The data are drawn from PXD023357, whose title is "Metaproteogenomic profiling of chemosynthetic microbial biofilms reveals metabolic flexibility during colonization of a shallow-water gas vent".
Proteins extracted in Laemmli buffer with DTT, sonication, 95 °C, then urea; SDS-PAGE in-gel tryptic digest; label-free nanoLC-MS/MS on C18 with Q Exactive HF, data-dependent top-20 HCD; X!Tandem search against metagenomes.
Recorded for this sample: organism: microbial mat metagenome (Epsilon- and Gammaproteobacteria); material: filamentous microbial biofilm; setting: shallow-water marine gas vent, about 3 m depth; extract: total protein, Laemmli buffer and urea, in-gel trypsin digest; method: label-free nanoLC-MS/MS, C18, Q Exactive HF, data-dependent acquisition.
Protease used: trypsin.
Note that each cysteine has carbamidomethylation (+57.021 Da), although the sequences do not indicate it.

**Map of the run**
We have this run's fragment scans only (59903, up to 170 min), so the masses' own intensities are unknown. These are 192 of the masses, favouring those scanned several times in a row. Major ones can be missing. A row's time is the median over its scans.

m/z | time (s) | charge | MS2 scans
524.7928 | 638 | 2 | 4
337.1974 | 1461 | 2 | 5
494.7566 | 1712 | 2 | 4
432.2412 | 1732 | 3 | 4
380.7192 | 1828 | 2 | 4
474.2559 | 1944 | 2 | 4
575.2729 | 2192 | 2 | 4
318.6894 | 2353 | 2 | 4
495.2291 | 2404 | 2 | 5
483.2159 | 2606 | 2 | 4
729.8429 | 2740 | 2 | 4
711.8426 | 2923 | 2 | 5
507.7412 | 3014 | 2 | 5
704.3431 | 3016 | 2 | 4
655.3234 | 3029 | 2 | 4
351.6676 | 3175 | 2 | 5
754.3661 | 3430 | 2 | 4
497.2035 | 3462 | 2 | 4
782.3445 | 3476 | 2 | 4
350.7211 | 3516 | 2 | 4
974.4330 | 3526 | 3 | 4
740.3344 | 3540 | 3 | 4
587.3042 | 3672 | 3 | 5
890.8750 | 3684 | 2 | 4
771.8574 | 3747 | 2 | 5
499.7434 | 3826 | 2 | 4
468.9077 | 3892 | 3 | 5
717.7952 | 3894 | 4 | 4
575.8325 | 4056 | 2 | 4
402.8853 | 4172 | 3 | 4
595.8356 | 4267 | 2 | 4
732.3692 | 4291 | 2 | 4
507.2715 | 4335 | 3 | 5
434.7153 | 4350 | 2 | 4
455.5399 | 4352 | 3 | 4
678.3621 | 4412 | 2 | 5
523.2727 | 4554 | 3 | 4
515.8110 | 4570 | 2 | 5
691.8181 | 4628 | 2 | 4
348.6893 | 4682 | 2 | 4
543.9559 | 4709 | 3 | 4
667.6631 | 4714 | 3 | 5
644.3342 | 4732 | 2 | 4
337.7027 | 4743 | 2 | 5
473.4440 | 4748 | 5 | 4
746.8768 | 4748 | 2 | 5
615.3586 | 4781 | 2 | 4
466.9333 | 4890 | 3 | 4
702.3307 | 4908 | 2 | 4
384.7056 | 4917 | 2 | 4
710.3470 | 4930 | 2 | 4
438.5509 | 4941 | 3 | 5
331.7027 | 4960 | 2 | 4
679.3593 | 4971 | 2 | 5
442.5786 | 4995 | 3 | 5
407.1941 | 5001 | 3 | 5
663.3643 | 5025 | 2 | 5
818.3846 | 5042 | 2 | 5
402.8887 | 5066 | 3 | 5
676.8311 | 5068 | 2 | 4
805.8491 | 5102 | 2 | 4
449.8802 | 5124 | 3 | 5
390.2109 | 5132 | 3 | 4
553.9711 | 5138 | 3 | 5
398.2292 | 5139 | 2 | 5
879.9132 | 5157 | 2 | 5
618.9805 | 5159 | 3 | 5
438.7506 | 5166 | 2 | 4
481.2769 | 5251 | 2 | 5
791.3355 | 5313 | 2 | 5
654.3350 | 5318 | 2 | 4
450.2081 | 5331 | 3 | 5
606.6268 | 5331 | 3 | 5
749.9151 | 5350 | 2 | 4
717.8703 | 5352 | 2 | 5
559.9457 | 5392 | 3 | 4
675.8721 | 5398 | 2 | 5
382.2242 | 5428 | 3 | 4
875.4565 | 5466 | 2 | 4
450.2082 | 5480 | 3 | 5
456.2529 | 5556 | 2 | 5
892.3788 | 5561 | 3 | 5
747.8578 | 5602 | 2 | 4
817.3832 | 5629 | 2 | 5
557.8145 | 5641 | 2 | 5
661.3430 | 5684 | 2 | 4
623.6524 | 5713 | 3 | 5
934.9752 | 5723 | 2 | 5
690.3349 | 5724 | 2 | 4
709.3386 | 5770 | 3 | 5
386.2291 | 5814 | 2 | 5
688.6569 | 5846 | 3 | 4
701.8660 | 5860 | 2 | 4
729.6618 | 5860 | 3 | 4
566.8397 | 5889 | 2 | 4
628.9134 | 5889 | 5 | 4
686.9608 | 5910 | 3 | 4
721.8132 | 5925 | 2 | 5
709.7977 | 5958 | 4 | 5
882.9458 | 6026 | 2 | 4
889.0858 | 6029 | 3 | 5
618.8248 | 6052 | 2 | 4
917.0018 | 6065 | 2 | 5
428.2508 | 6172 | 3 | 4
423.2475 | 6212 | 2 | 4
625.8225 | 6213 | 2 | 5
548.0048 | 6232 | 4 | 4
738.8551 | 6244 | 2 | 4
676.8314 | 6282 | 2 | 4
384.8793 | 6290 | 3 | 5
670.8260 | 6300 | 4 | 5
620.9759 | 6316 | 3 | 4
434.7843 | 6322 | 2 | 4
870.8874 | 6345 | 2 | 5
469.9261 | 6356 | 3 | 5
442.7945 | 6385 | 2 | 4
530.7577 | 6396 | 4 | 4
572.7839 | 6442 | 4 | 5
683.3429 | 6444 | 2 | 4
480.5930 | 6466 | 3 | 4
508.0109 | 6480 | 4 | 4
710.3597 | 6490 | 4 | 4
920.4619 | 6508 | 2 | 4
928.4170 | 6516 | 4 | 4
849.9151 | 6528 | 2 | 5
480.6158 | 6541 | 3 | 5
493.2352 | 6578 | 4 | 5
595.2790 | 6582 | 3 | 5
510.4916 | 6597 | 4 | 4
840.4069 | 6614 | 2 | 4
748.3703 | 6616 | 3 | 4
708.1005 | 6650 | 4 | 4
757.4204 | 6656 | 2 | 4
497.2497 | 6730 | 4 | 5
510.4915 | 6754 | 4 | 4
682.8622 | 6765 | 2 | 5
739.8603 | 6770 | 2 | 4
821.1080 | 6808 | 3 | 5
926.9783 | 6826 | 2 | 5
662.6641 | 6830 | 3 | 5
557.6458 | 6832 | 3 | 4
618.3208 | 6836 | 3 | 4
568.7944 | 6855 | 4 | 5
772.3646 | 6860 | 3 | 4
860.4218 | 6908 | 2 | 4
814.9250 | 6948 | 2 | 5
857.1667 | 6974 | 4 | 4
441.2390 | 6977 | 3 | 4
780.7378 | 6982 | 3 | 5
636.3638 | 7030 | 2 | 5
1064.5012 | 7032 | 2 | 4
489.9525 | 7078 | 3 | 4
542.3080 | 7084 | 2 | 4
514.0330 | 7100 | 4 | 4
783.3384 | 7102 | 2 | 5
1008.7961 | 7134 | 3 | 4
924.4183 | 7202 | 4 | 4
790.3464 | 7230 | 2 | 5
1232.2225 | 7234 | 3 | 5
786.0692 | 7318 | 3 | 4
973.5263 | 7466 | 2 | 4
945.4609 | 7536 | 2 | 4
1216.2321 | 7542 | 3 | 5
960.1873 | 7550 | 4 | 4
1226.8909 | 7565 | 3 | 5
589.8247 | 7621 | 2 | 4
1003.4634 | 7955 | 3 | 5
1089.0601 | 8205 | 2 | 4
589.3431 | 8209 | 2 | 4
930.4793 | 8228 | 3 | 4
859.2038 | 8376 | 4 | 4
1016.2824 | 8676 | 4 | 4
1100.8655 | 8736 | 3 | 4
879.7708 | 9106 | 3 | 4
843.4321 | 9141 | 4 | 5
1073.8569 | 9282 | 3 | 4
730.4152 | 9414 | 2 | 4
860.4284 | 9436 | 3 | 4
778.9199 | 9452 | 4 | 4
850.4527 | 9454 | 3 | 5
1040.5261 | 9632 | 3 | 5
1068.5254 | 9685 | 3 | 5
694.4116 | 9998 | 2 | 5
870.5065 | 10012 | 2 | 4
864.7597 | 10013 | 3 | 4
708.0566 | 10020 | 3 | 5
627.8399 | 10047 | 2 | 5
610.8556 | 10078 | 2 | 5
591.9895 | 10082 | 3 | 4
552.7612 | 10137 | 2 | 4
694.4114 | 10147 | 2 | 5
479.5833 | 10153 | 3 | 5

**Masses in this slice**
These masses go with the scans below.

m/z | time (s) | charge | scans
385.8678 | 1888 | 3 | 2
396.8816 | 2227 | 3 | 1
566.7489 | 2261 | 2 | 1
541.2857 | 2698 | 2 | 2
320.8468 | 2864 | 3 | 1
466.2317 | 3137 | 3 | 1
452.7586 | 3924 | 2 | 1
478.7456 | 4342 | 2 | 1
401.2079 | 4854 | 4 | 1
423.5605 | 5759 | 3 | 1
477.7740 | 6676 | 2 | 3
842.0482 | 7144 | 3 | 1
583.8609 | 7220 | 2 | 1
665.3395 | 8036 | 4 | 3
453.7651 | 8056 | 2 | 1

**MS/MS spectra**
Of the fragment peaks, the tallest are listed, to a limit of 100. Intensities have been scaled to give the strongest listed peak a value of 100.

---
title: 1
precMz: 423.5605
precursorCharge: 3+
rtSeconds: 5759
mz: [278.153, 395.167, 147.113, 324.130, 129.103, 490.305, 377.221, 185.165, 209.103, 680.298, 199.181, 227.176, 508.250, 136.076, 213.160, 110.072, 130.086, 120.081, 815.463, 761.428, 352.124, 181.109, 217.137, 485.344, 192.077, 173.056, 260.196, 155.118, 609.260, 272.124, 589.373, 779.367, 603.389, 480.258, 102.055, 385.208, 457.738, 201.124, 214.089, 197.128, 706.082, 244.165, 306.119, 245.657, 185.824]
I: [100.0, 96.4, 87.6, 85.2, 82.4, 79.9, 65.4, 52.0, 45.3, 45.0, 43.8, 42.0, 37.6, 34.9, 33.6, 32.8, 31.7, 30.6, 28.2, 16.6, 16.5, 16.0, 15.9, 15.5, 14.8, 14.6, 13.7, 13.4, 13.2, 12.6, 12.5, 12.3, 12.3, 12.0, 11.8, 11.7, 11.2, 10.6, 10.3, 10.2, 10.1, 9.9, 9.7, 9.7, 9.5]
Peptide: AHDAIGDVLVMK, probability 98%
Peaks accounted for: 110.072 is H immonium | 129.103 is y1-H2O | 130.086 is y1-NH3 | 147.113 is y1 | 173.056 is internal-GD | 181.109 is a2 | 185.165 is internal-VL-CO | 209.103 is b2 | 213.160 is internal-VL | 245.657 is y4 2+ | 272.124 is internal-GDV | 278.153 is y2 | 306.119 is b3-H2O | 324.130 is b3 | 377.221 is y3 | 385.208 is internal-IGDV | 395.167 is b4 | 480.258 is a5 | 490.305 is y4 | 508.250 is b5 | 589.373 is y5 | 680.298 is b7 | 761.428 is y7 | 779.367 is b8

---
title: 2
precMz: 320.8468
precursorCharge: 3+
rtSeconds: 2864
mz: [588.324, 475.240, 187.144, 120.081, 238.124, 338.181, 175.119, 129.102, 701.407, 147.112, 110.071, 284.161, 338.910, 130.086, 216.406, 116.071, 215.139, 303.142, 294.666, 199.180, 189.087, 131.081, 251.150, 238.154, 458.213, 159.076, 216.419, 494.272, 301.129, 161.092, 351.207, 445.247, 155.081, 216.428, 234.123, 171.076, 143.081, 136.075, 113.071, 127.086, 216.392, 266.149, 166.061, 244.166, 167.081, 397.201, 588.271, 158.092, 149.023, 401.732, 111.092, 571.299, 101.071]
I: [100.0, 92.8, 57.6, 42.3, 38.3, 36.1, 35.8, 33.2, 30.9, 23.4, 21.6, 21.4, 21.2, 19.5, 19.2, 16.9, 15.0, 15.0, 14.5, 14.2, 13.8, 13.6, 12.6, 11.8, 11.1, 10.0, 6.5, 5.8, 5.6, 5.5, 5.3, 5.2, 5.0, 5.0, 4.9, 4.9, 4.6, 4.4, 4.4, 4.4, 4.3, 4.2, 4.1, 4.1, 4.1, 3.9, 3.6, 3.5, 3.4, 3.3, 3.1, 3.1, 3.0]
Peptide: ASTLIHYR, probability 99%
Peaks accounted for: 110.071 is H immonium | 131.081 is a2 | 136.075 is Y immonium | 158.092 is y1-NH3 | 159.076 is b2 | 161.092 is internal-ST-CO | 171.076 is internal-ST-H2O | 175.119 is y1 | 187.144 is internal-TL-CO | 189.087 is internal-ST | 215.139 is internal-TL | 238.124 is y3 2+ | 251.150 is internal-IH | 294.666 is y4 2+ | 301.129 is internal-HY | 338.181 is y2 | 351.207 is y5 2+ | 401.732 is y6 2+ | 445.247 is y7 2+ | 458.213 is y3-NH3 | 475.240 is y3 | 571.299 is y4-NH3 | 588.324 is y4 | 701.407 is y5

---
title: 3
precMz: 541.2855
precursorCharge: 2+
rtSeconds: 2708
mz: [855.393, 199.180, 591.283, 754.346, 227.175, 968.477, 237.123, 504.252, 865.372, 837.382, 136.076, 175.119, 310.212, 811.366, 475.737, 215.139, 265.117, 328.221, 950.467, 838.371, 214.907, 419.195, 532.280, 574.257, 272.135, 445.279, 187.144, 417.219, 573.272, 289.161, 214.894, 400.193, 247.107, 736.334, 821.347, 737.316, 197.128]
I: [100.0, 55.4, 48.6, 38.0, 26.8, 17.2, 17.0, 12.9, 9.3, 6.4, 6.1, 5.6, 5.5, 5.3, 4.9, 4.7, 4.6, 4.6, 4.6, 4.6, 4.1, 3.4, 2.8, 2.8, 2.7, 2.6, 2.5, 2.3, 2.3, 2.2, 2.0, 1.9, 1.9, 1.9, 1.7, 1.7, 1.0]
Peptide: ILTYSSQNR, probability 99%
Peaks accounted for: 136.076 is Y immonium | 175.119 is y1 | 187.144 is internal-LT-CO | 197.128 is internal-LT-H2O | 199.180 is a2 | 215.139 is internal-LT | 227.175 is b2 | 237.123 is internal-TY-CO | 247.107 is internal-TY-H2O | 265.117 is internal-TY | 272.135 is y2-NH3 | 289.161 is y2 | 310.212 is b3-H2O | 328.221 is b3 | 400.193 is y3-NH3 | 417.219 is y3 | 419.195 is y7-H2O 2+ | 475.737 is y8-H2O 2+ | 504.252 is y4 | 532.280 is p-H2O 2+ | 573.272 is y5-H2O | 574.257 is y5-NH3 | 591.283 is y5 | 736.334 is y6-H2O | 737.316 is y6-NH3 | 754.346 is y6 | 837.382 is y7-H2O | 838.371 is y7-NH3 | 855.393 is y7 | 950.467 is y8-H2O | 968.477 is y8

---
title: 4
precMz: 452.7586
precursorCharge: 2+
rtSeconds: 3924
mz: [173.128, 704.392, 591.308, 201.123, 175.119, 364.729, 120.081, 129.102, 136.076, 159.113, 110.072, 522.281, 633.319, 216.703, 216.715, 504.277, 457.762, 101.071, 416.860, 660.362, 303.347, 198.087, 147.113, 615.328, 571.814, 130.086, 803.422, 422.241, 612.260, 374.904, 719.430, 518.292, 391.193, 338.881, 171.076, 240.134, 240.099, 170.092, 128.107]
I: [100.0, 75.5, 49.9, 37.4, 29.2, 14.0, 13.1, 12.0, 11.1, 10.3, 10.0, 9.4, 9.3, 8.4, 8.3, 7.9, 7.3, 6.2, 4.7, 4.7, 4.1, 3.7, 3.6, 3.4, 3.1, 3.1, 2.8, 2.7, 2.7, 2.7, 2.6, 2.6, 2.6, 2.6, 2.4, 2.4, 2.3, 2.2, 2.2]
Peptide: TVISLTDR, probability 80%
Peaks accounted for: 173.128 is a2 | 175.119 is y1 | 201.123 is b2 | 391.193 is y3 | 504.277 is y4 | 591.308 is y5 | 704.392 is y6

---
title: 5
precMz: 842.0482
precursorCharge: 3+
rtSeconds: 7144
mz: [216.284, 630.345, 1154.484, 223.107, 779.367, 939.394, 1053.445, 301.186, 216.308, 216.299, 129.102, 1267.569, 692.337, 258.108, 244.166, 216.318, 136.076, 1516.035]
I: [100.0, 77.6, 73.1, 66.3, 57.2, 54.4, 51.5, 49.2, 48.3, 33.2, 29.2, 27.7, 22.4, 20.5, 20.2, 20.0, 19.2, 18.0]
Peptide: SYQETYGLN(+0.98)TVITNCSNNYGPK, probability 75%; SYQ(+0.98)ETYGLNTVITNCSNNYGPK, probability 15%
Peaks accounted for (best match): 129.102 is y1-H2O | 136.076 is Y immonium | 223.107 is a2 | 244.166 is y2 | 258.108 is internal-QE | 301.186 is y3 | 692.337 is y6 | 779.367 is y7 | 939.394 is y8 | 1053.445 is y9 | 1154.484 is y10 | 1267.569 is y11

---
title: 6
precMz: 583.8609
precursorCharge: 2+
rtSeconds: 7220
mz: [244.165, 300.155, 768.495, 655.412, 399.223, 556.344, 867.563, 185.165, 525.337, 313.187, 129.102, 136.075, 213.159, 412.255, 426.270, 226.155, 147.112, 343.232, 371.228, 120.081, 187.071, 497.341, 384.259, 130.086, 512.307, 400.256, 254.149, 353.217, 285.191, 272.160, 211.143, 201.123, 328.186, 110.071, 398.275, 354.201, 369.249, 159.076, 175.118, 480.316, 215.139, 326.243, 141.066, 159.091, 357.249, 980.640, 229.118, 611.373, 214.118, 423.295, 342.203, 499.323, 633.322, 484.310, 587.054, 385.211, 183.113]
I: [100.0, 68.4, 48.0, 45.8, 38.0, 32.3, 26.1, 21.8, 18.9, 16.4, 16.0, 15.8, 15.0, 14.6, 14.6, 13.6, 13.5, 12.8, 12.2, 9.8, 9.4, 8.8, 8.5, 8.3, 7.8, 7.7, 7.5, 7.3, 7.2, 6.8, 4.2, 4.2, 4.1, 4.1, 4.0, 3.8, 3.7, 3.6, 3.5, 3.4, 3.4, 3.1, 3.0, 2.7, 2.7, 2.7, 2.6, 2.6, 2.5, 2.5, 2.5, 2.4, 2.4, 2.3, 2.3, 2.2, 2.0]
Peptide: ADIVIVGVGVPK, probability 99%
Peaks accounted for: 129.102 is y1-H2O | 130.086 is y1-NH3 | 147.112 is y1 | 159.076 is a2 | 185.165 is internal-IV-CO | 187.071 is b2 | 201.123 is internal-DI-CO | 213.159 is internal-IV | 214.118 is internal-GVG | 226.155 is y2-H2O | 229.118 is internal-DI | 244.165 is y2 | 254.149 is internal-GVP | 272.160 is a3 | 300.155 is b3 | 313.187 is internal-VGVG | 326.243 is internal-IVI | 328.186 is internal-DIV | 343.232 is y3 | 353.217 is internal-VGVP | 369.249 is internal-VIVG | 371.228 is a4 | 399.223 is b4 | 400.256 is y4 | 484.310 is a5 | 499.323 is y5 | 512.307 is b5 | 556.344 is y6 | 611.373 is b6 | 655.412 is y7 | 768.495 is y8 | 867.563 is y9 | 980.640 is y10

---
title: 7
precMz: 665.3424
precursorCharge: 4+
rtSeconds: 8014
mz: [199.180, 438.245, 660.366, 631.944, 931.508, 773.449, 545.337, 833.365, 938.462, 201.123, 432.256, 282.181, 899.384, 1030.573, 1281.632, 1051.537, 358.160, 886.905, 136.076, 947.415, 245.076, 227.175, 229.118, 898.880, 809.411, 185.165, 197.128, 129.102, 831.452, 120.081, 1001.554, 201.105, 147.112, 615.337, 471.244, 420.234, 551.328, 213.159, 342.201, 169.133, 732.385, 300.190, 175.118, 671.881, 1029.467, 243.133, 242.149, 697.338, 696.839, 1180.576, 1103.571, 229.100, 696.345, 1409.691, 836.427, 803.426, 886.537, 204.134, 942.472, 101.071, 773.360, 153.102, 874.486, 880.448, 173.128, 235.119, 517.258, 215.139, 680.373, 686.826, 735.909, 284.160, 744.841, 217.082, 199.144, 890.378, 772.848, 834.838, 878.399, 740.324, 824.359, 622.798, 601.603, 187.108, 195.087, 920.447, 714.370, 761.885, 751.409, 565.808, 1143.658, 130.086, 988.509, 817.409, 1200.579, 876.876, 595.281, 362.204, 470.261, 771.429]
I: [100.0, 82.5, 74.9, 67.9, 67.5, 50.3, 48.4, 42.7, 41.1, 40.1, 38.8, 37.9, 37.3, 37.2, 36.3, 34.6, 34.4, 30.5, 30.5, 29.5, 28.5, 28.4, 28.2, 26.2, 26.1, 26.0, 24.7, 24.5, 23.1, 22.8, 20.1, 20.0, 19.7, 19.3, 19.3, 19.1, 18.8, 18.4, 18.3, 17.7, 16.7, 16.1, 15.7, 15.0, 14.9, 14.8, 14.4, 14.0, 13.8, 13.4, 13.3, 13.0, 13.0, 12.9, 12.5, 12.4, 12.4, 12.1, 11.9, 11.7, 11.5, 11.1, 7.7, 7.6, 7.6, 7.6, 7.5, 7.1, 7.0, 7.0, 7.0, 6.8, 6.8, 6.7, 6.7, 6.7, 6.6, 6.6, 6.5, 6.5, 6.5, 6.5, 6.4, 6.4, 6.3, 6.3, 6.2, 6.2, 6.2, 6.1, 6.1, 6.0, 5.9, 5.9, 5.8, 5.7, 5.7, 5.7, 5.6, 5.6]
Peptide: VLASSHSRGDYGISMWHVEKVNGK via the M+1 peak, probability 75%
Peaks accounted for: 129.102 is y1-H2O | 130.086 is y1-NH3 | 136.076 is Y immonium | 147.112 is y1 | 185.165 is a2 | 187.108 is y2-NH3 | 204.134 is y2 | 213.159 is b2 | 545.337 is y5 | 714.370 is y12 2+ | 773.449 is y7

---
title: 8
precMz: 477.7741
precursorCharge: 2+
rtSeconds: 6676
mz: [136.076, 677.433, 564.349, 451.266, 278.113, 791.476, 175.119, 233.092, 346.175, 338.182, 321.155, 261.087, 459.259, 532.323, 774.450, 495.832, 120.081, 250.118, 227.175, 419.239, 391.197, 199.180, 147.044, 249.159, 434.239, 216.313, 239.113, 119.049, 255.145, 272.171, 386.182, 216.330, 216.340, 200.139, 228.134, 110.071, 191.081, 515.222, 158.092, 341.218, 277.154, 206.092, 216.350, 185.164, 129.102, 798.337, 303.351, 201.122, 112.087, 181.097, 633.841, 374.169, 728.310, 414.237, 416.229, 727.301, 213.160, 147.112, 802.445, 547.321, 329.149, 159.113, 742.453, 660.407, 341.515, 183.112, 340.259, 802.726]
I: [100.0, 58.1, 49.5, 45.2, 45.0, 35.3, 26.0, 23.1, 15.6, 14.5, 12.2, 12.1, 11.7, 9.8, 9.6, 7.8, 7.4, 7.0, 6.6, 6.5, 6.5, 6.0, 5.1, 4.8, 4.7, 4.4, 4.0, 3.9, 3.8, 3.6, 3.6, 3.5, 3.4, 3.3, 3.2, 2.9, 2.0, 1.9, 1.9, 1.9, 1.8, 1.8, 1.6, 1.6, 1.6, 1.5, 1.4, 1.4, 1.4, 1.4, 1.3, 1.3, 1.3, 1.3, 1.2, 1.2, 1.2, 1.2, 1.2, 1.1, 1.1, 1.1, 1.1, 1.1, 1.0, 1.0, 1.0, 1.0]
Peptide: YNILLYR, probability 35%; YNLLLYR, probability 30%; YNLLIYR, probability 30%
Peaks accounted for (best match): 112.087 is R-NH3 immonium | 136.076 is Y immonium | 158.092 is y1-NH3 | 175.119 is y1 | 199.180 is internal-IL-CO | 200.139 is internal-NI-CO | 227.175 is internal-IL | 228.134 is internal-NI | 249.159 is internal-LY-CO | 250.118 is a2 | 261.087 is b2-NH3 | 277.154 is internal-LY | 278.113 is b2 | 321.155 is y2-NH3 | 338.182 is y2 | 340.259 is internal-ILL | 341.218 is internal-NIL | 374.169 is b3-NH3 | 391.197 is b3 | 434.239 is y3-NH3 | 451.266 is y3 | 547.321 is y4-NH3 | 564.349 is y4 | 660.407 is y5-NH3 | 677.433 is y5 | 774.450 is y6-NH3 | 791.476 is y6

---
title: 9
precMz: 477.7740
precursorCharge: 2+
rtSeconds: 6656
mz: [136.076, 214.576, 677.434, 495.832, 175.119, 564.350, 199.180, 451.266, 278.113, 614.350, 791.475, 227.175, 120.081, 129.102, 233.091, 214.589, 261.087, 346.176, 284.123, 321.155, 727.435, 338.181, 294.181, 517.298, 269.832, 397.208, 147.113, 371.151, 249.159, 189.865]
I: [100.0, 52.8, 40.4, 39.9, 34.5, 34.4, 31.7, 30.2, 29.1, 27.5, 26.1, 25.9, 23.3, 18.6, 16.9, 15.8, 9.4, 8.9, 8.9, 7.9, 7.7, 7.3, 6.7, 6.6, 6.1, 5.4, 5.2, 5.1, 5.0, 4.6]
Peptide: YNILLYR, probability 35%; YNLLLYR, probability 30%; YNLLIYR, probability 30%
Peaks accounted for (best match): 136.076 is Y immonium | 175.119 is y1 | 199.180 is internal-IL-CO | 227.175 is internal-IL | 261.087 is b2-NH3 | 278.113 is b2 | 321.155 is y2-NH3 | 338.181 is y2 | 451.266 is y3 | 564.350 is y4 | 677.434 is y5 | 791.475 is y6

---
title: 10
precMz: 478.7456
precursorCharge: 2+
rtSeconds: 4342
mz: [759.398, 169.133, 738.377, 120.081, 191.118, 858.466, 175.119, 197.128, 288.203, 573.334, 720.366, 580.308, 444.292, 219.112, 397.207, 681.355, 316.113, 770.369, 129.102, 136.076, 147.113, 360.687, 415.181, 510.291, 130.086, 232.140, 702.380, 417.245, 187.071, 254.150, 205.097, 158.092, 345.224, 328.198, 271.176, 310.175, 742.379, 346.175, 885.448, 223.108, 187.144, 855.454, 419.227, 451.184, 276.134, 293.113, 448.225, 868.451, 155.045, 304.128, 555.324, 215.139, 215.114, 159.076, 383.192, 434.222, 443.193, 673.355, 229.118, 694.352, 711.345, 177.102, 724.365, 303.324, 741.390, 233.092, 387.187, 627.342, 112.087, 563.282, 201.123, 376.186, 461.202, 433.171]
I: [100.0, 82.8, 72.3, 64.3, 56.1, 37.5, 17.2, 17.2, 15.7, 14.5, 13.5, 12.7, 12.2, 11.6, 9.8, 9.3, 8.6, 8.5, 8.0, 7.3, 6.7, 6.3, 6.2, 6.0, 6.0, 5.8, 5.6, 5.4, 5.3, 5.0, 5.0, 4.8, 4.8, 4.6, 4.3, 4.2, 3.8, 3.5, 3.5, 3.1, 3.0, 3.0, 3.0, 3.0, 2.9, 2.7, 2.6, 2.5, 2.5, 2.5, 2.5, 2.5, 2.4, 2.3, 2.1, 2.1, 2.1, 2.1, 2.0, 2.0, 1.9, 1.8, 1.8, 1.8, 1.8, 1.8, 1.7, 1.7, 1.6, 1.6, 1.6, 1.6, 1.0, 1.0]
Peptide: AFGTYEIR, probability 99%
Peaks accounted for: 112.087 is R-NH3 immonium | 120.081 is F immonium | 136.076 is Y immonium | 158.092 is y1-NH3 | 159.076 is internal-GT | 175.119 is y1 | 177.102 is internal-FG-CO | 191.118 is a2 | 205.097 is internal-FG | 219.112 is b2 | 271.176 is y2-NH3 | 276.134 is b3 | 288.203 is y2 | 293.113 is internal-YE | 360.687 is y6-H2O 2+ | 417.245 is y3 | 434.222 is y7-H2O 2+ | 451.184 is internal-GTYE | 563.282 is y4-NH3 | 580.308 is y4 | 681.355 is y5 | 720.366 is y6-H2O | 738.377 is y6 | 885.448 is y7

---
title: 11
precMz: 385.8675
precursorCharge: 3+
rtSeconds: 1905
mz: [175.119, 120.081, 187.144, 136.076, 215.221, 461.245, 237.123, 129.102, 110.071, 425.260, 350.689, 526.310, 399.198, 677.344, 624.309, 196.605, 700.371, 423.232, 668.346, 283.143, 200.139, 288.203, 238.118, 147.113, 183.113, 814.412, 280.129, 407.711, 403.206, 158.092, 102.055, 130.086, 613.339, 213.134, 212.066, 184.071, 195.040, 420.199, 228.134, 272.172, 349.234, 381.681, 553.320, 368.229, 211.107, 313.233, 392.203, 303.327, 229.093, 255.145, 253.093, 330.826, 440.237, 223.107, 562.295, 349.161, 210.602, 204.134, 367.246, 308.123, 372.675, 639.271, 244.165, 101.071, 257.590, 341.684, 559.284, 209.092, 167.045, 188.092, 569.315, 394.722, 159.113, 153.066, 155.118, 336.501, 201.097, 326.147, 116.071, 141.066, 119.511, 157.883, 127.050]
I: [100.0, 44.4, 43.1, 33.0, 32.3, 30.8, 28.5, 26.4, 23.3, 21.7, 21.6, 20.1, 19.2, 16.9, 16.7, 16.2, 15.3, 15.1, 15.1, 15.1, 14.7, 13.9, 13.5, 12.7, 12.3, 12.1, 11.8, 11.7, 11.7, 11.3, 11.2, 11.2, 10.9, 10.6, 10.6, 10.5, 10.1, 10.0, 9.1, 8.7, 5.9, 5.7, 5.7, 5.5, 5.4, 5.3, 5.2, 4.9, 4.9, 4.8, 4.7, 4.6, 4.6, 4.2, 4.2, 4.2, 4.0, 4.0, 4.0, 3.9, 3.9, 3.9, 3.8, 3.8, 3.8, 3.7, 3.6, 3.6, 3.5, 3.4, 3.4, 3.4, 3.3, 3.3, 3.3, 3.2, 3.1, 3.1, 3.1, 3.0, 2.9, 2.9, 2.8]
Peptide: NNLNSSTHIR, probability 99%
Peaks accounted for: 110.071 is H immonium | 158.092 is y1-NH3 | 175.119 is y1 | 201.097 is a2 | 212.066 is b2-NH3 | 213.134 is y3 2+ | 229.093 is b2 | 255.145 is y4-NH3 2+ | 288.203 is y2 | 326.147 is internal-STH | 341.684 is y6-H2O 2+ | 350.689 is y6 2+ | 399.198 is y7-NH3 2+ | 407.711 is y7 2+ | 425.260 is y3 | 526.310 is y4 | 613.339 is y5 | 700.371 is y6 | 814.412 is y7

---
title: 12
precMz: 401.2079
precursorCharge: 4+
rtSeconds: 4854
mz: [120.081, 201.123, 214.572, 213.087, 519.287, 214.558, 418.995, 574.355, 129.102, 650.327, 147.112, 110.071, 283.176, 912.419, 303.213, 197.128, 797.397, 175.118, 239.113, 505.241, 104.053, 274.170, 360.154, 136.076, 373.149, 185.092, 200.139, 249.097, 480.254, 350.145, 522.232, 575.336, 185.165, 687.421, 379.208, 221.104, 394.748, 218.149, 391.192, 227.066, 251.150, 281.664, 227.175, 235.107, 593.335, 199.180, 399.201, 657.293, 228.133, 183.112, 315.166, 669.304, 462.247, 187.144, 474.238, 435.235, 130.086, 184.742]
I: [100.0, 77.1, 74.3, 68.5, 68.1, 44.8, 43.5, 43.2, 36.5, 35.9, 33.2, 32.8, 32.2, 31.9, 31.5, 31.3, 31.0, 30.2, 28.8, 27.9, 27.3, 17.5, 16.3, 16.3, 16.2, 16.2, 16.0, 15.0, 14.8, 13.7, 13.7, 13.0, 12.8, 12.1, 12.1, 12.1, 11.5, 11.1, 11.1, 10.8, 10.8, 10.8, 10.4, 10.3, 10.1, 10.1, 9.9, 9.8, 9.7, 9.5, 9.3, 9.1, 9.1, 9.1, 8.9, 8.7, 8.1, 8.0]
Peptide: LQHTLPDFMTDRK, probability 99%
Peaks accounted for: 104.053 is M immonium | 110.071 is H immonium | 120.081 is F immonium | 129.102 is y1-H2O | 130.086 is y1-NH3 | 147.112 is y1 | 303.213 is y2 | 360.154 is internal-PDF | 379.208 is b3 | 399.201 is y6 2+ | 462.247 is b4-H2O | 480.254 is b4 | 505.241 is y8 2+ | 519.287 is y4 | 593.335 is b5 | 650.327 is y5 | 797.397 is y6 | 912.419 is y7

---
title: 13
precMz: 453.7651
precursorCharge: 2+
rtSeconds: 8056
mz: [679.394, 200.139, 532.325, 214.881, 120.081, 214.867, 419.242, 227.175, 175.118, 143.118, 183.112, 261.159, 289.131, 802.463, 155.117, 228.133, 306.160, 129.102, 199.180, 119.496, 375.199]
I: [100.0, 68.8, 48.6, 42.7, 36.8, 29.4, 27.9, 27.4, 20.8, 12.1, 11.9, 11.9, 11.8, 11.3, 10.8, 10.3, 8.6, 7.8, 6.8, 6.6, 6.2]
Peptide: NLFLLMR, probability 99%
Peaks accounted for: 120.081 is F immonium | 175.118 is y1 | 199.180 is internal-LL-CO | 200.139 is a2 | 227.175 is internal-LL | 228.133 is b2 | 261.159 is internal-LF | 289.131 is y2-NH3 | 306.160 is y2 | 375.199 is b3 | 419.242 is y3 | 532.325 is y4 | 679.394 is y5

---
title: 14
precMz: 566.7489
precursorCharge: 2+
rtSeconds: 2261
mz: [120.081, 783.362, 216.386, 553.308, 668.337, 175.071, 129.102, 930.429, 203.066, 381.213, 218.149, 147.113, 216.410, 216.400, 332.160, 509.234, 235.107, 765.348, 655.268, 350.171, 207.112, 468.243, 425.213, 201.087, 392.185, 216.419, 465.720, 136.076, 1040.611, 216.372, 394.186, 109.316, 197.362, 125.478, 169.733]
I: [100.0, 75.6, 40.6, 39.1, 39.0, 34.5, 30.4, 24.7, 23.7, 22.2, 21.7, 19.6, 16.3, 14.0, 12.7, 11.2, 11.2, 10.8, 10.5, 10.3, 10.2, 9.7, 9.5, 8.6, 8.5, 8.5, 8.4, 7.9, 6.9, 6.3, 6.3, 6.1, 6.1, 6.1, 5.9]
Peptide: DSFDDSYRK, probability 99%
Peaks accounted for: 120.081 is F immonium | 129.102 is y1-H2O | 136.076 is Y immonium | 147.113 is y1 | 175.071 is a2 | 203.066 is b2 | 207.112 is internal-SF-CO | 235.107 is internal-SF | 392.185 is y6 2+ | 465.720 is y7 2+ | 509.234 is y8 2+ | 553.308 is y4 | 668.337 is y5 | 765.348 is y6-H2O | 783.362 is y6 | 930.429 is y7

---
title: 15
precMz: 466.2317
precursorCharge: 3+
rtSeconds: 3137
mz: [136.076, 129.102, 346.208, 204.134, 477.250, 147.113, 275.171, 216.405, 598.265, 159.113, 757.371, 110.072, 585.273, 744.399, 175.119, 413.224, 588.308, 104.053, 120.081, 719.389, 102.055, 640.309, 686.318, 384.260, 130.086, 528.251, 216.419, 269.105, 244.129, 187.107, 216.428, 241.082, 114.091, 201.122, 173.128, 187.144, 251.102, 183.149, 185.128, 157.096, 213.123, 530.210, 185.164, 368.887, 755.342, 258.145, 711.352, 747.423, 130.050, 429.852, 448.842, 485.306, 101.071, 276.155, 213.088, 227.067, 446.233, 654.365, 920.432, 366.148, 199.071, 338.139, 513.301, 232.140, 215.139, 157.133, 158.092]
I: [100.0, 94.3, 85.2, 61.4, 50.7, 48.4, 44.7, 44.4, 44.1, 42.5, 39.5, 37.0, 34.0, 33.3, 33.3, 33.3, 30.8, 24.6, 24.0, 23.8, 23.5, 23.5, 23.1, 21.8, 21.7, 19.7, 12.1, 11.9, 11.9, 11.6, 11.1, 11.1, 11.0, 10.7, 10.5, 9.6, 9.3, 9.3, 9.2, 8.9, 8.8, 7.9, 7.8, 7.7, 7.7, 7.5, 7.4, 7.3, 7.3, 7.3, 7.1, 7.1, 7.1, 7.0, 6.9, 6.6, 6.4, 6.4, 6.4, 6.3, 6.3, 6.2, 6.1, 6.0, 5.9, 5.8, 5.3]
Peptide: KVGVEEDFM(+15.99)AAGK, probability 99%
Peaks accounted for: 102.055 is E immonium | 104.053 is M immonium | 120.081 is F immonium | 129.102 is y1-H2O | 130.086 is y1-NH3 | 147.113 is y1 | 187.107 is y2-NH3 | 204.134 is y2 | 258.145 is y3-NH3 | 275.171 is y3 | 346.208 is y4 | 366.148 is internal-FM(+15.99)A | 384.260 is b4 | 485.306 is a5 | 513.301 is b5 | 640.309 is y6 | 755.342 is y7 | 757.371 is b7

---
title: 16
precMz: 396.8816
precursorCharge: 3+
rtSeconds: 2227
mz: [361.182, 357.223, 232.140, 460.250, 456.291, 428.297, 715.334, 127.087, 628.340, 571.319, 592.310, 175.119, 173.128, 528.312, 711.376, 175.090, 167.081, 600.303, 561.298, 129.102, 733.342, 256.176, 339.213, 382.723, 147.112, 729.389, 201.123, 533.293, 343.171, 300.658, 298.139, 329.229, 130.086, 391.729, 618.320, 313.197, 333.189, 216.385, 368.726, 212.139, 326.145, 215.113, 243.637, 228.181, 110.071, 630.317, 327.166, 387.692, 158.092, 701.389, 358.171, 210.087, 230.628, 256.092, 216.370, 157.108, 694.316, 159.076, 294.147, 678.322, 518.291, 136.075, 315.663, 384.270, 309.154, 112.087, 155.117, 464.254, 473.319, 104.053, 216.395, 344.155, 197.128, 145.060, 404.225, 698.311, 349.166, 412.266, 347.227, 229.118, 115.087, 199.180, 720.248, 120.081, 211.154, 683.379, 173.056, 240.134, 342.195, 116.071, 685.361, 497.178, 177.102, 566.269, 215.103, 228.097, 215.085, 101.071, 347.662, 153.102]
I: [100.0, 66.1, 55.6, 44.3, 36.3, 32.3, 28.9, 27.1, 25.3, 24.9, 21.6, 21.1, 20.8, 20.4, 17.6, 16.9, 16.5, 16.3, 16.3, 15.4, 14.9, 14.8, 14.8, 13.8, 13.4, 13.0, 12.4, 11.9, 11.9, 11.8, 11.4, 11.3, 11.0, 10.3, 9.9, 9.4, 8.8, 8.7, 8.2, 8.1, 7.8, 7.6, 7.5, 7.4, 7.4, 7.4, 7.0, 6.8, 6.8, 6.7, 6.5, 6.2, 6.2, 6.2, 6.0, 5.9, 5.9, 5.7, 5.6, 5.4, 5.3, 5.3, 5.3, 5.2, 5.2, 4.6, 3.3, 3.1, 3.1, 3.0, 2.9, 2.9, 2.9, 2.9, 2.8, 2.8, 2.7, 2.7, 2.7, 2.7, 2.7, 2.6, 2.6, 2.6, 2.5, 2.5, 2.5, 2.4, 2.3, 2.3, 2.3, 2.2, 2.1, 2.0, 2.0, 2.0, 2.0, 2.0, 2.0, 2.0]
Peptide: RVTVN(+0.98)GTVEGR, probability 99%
Peaks accounted for: 112.087 is R-NH3 immonium | 120.081 is b2-NH3 2+ | 145.060 is internal-N(+0.98)G-CO | 157.108 is y1-H2O | 158.092 is y1-NH3 | 159.076 is internal-GT | 173.056 is internal-N(+0.98)G | 173.128 is internal-VT-CO | 175.119 is y1 | 201.123 is internal-VT | 215.103 is internal-VN(+0.98) | 215.113 is y2-NH3 | 228.181 is a2 | 229.118 is internal-VE | 230.628 is y4 2+ | 232.140 is y2 | 256.176 is b2 | 300.658 is y6-H2O 2+ | 329.229 is a3 | 339.213 is b3-H2O | 343.171 is y3-H2O | 344.155 is y3-NH3 | 357.223 is b3 | 358.171 is y7-H2O 2+ | 361.182 is y3 | 428.297 is a4 | 456.291 is b4 | 460.250 is y4 | 561.298 is y5 | 571.319 is b5 | 600.303 is y6-H2O | 618.320 is y6 | 628.340 is b6 | 701.389 is a7 | 711.376 is b7-H2O | 715.334 is y7-H2O | 729.389 is b7 | 733.342 is y7

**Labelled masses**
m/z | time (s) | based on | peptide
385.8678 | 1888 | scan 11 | NNLNSSTHIR
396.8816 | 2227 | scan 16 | RVTVN(+0.98)GTVEGR
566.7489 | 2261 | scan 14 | DSFDDSYRK
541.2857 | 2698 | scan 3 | ILTYSSQNR
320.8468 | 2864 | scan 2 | ASTLIHYR
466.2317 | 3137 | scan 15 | KVGVEEDFM(+15.99)AAGK
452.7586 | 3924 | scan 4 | TVISLTDR (uncertain)
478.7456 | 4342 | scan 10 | AFGTYEIR
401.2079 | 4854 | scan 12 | LQHTLPDFMTDRK
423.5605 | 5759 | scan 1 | AHDAIGDVLVMK
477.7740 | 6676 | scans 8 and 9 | YNILLYR (I or L uncertain)
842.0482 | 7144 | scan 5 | SYQETYGLN(+0.98)TVITNCSNNYGPK (uncertain)
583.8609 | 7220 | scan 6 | ADIVIVGVGVPK
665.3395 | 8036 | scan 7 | VLASSHSRGDYGISMWHVEKVNGK via the M+1 peak (uncertain)
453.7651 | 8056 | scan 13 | NLFLLMR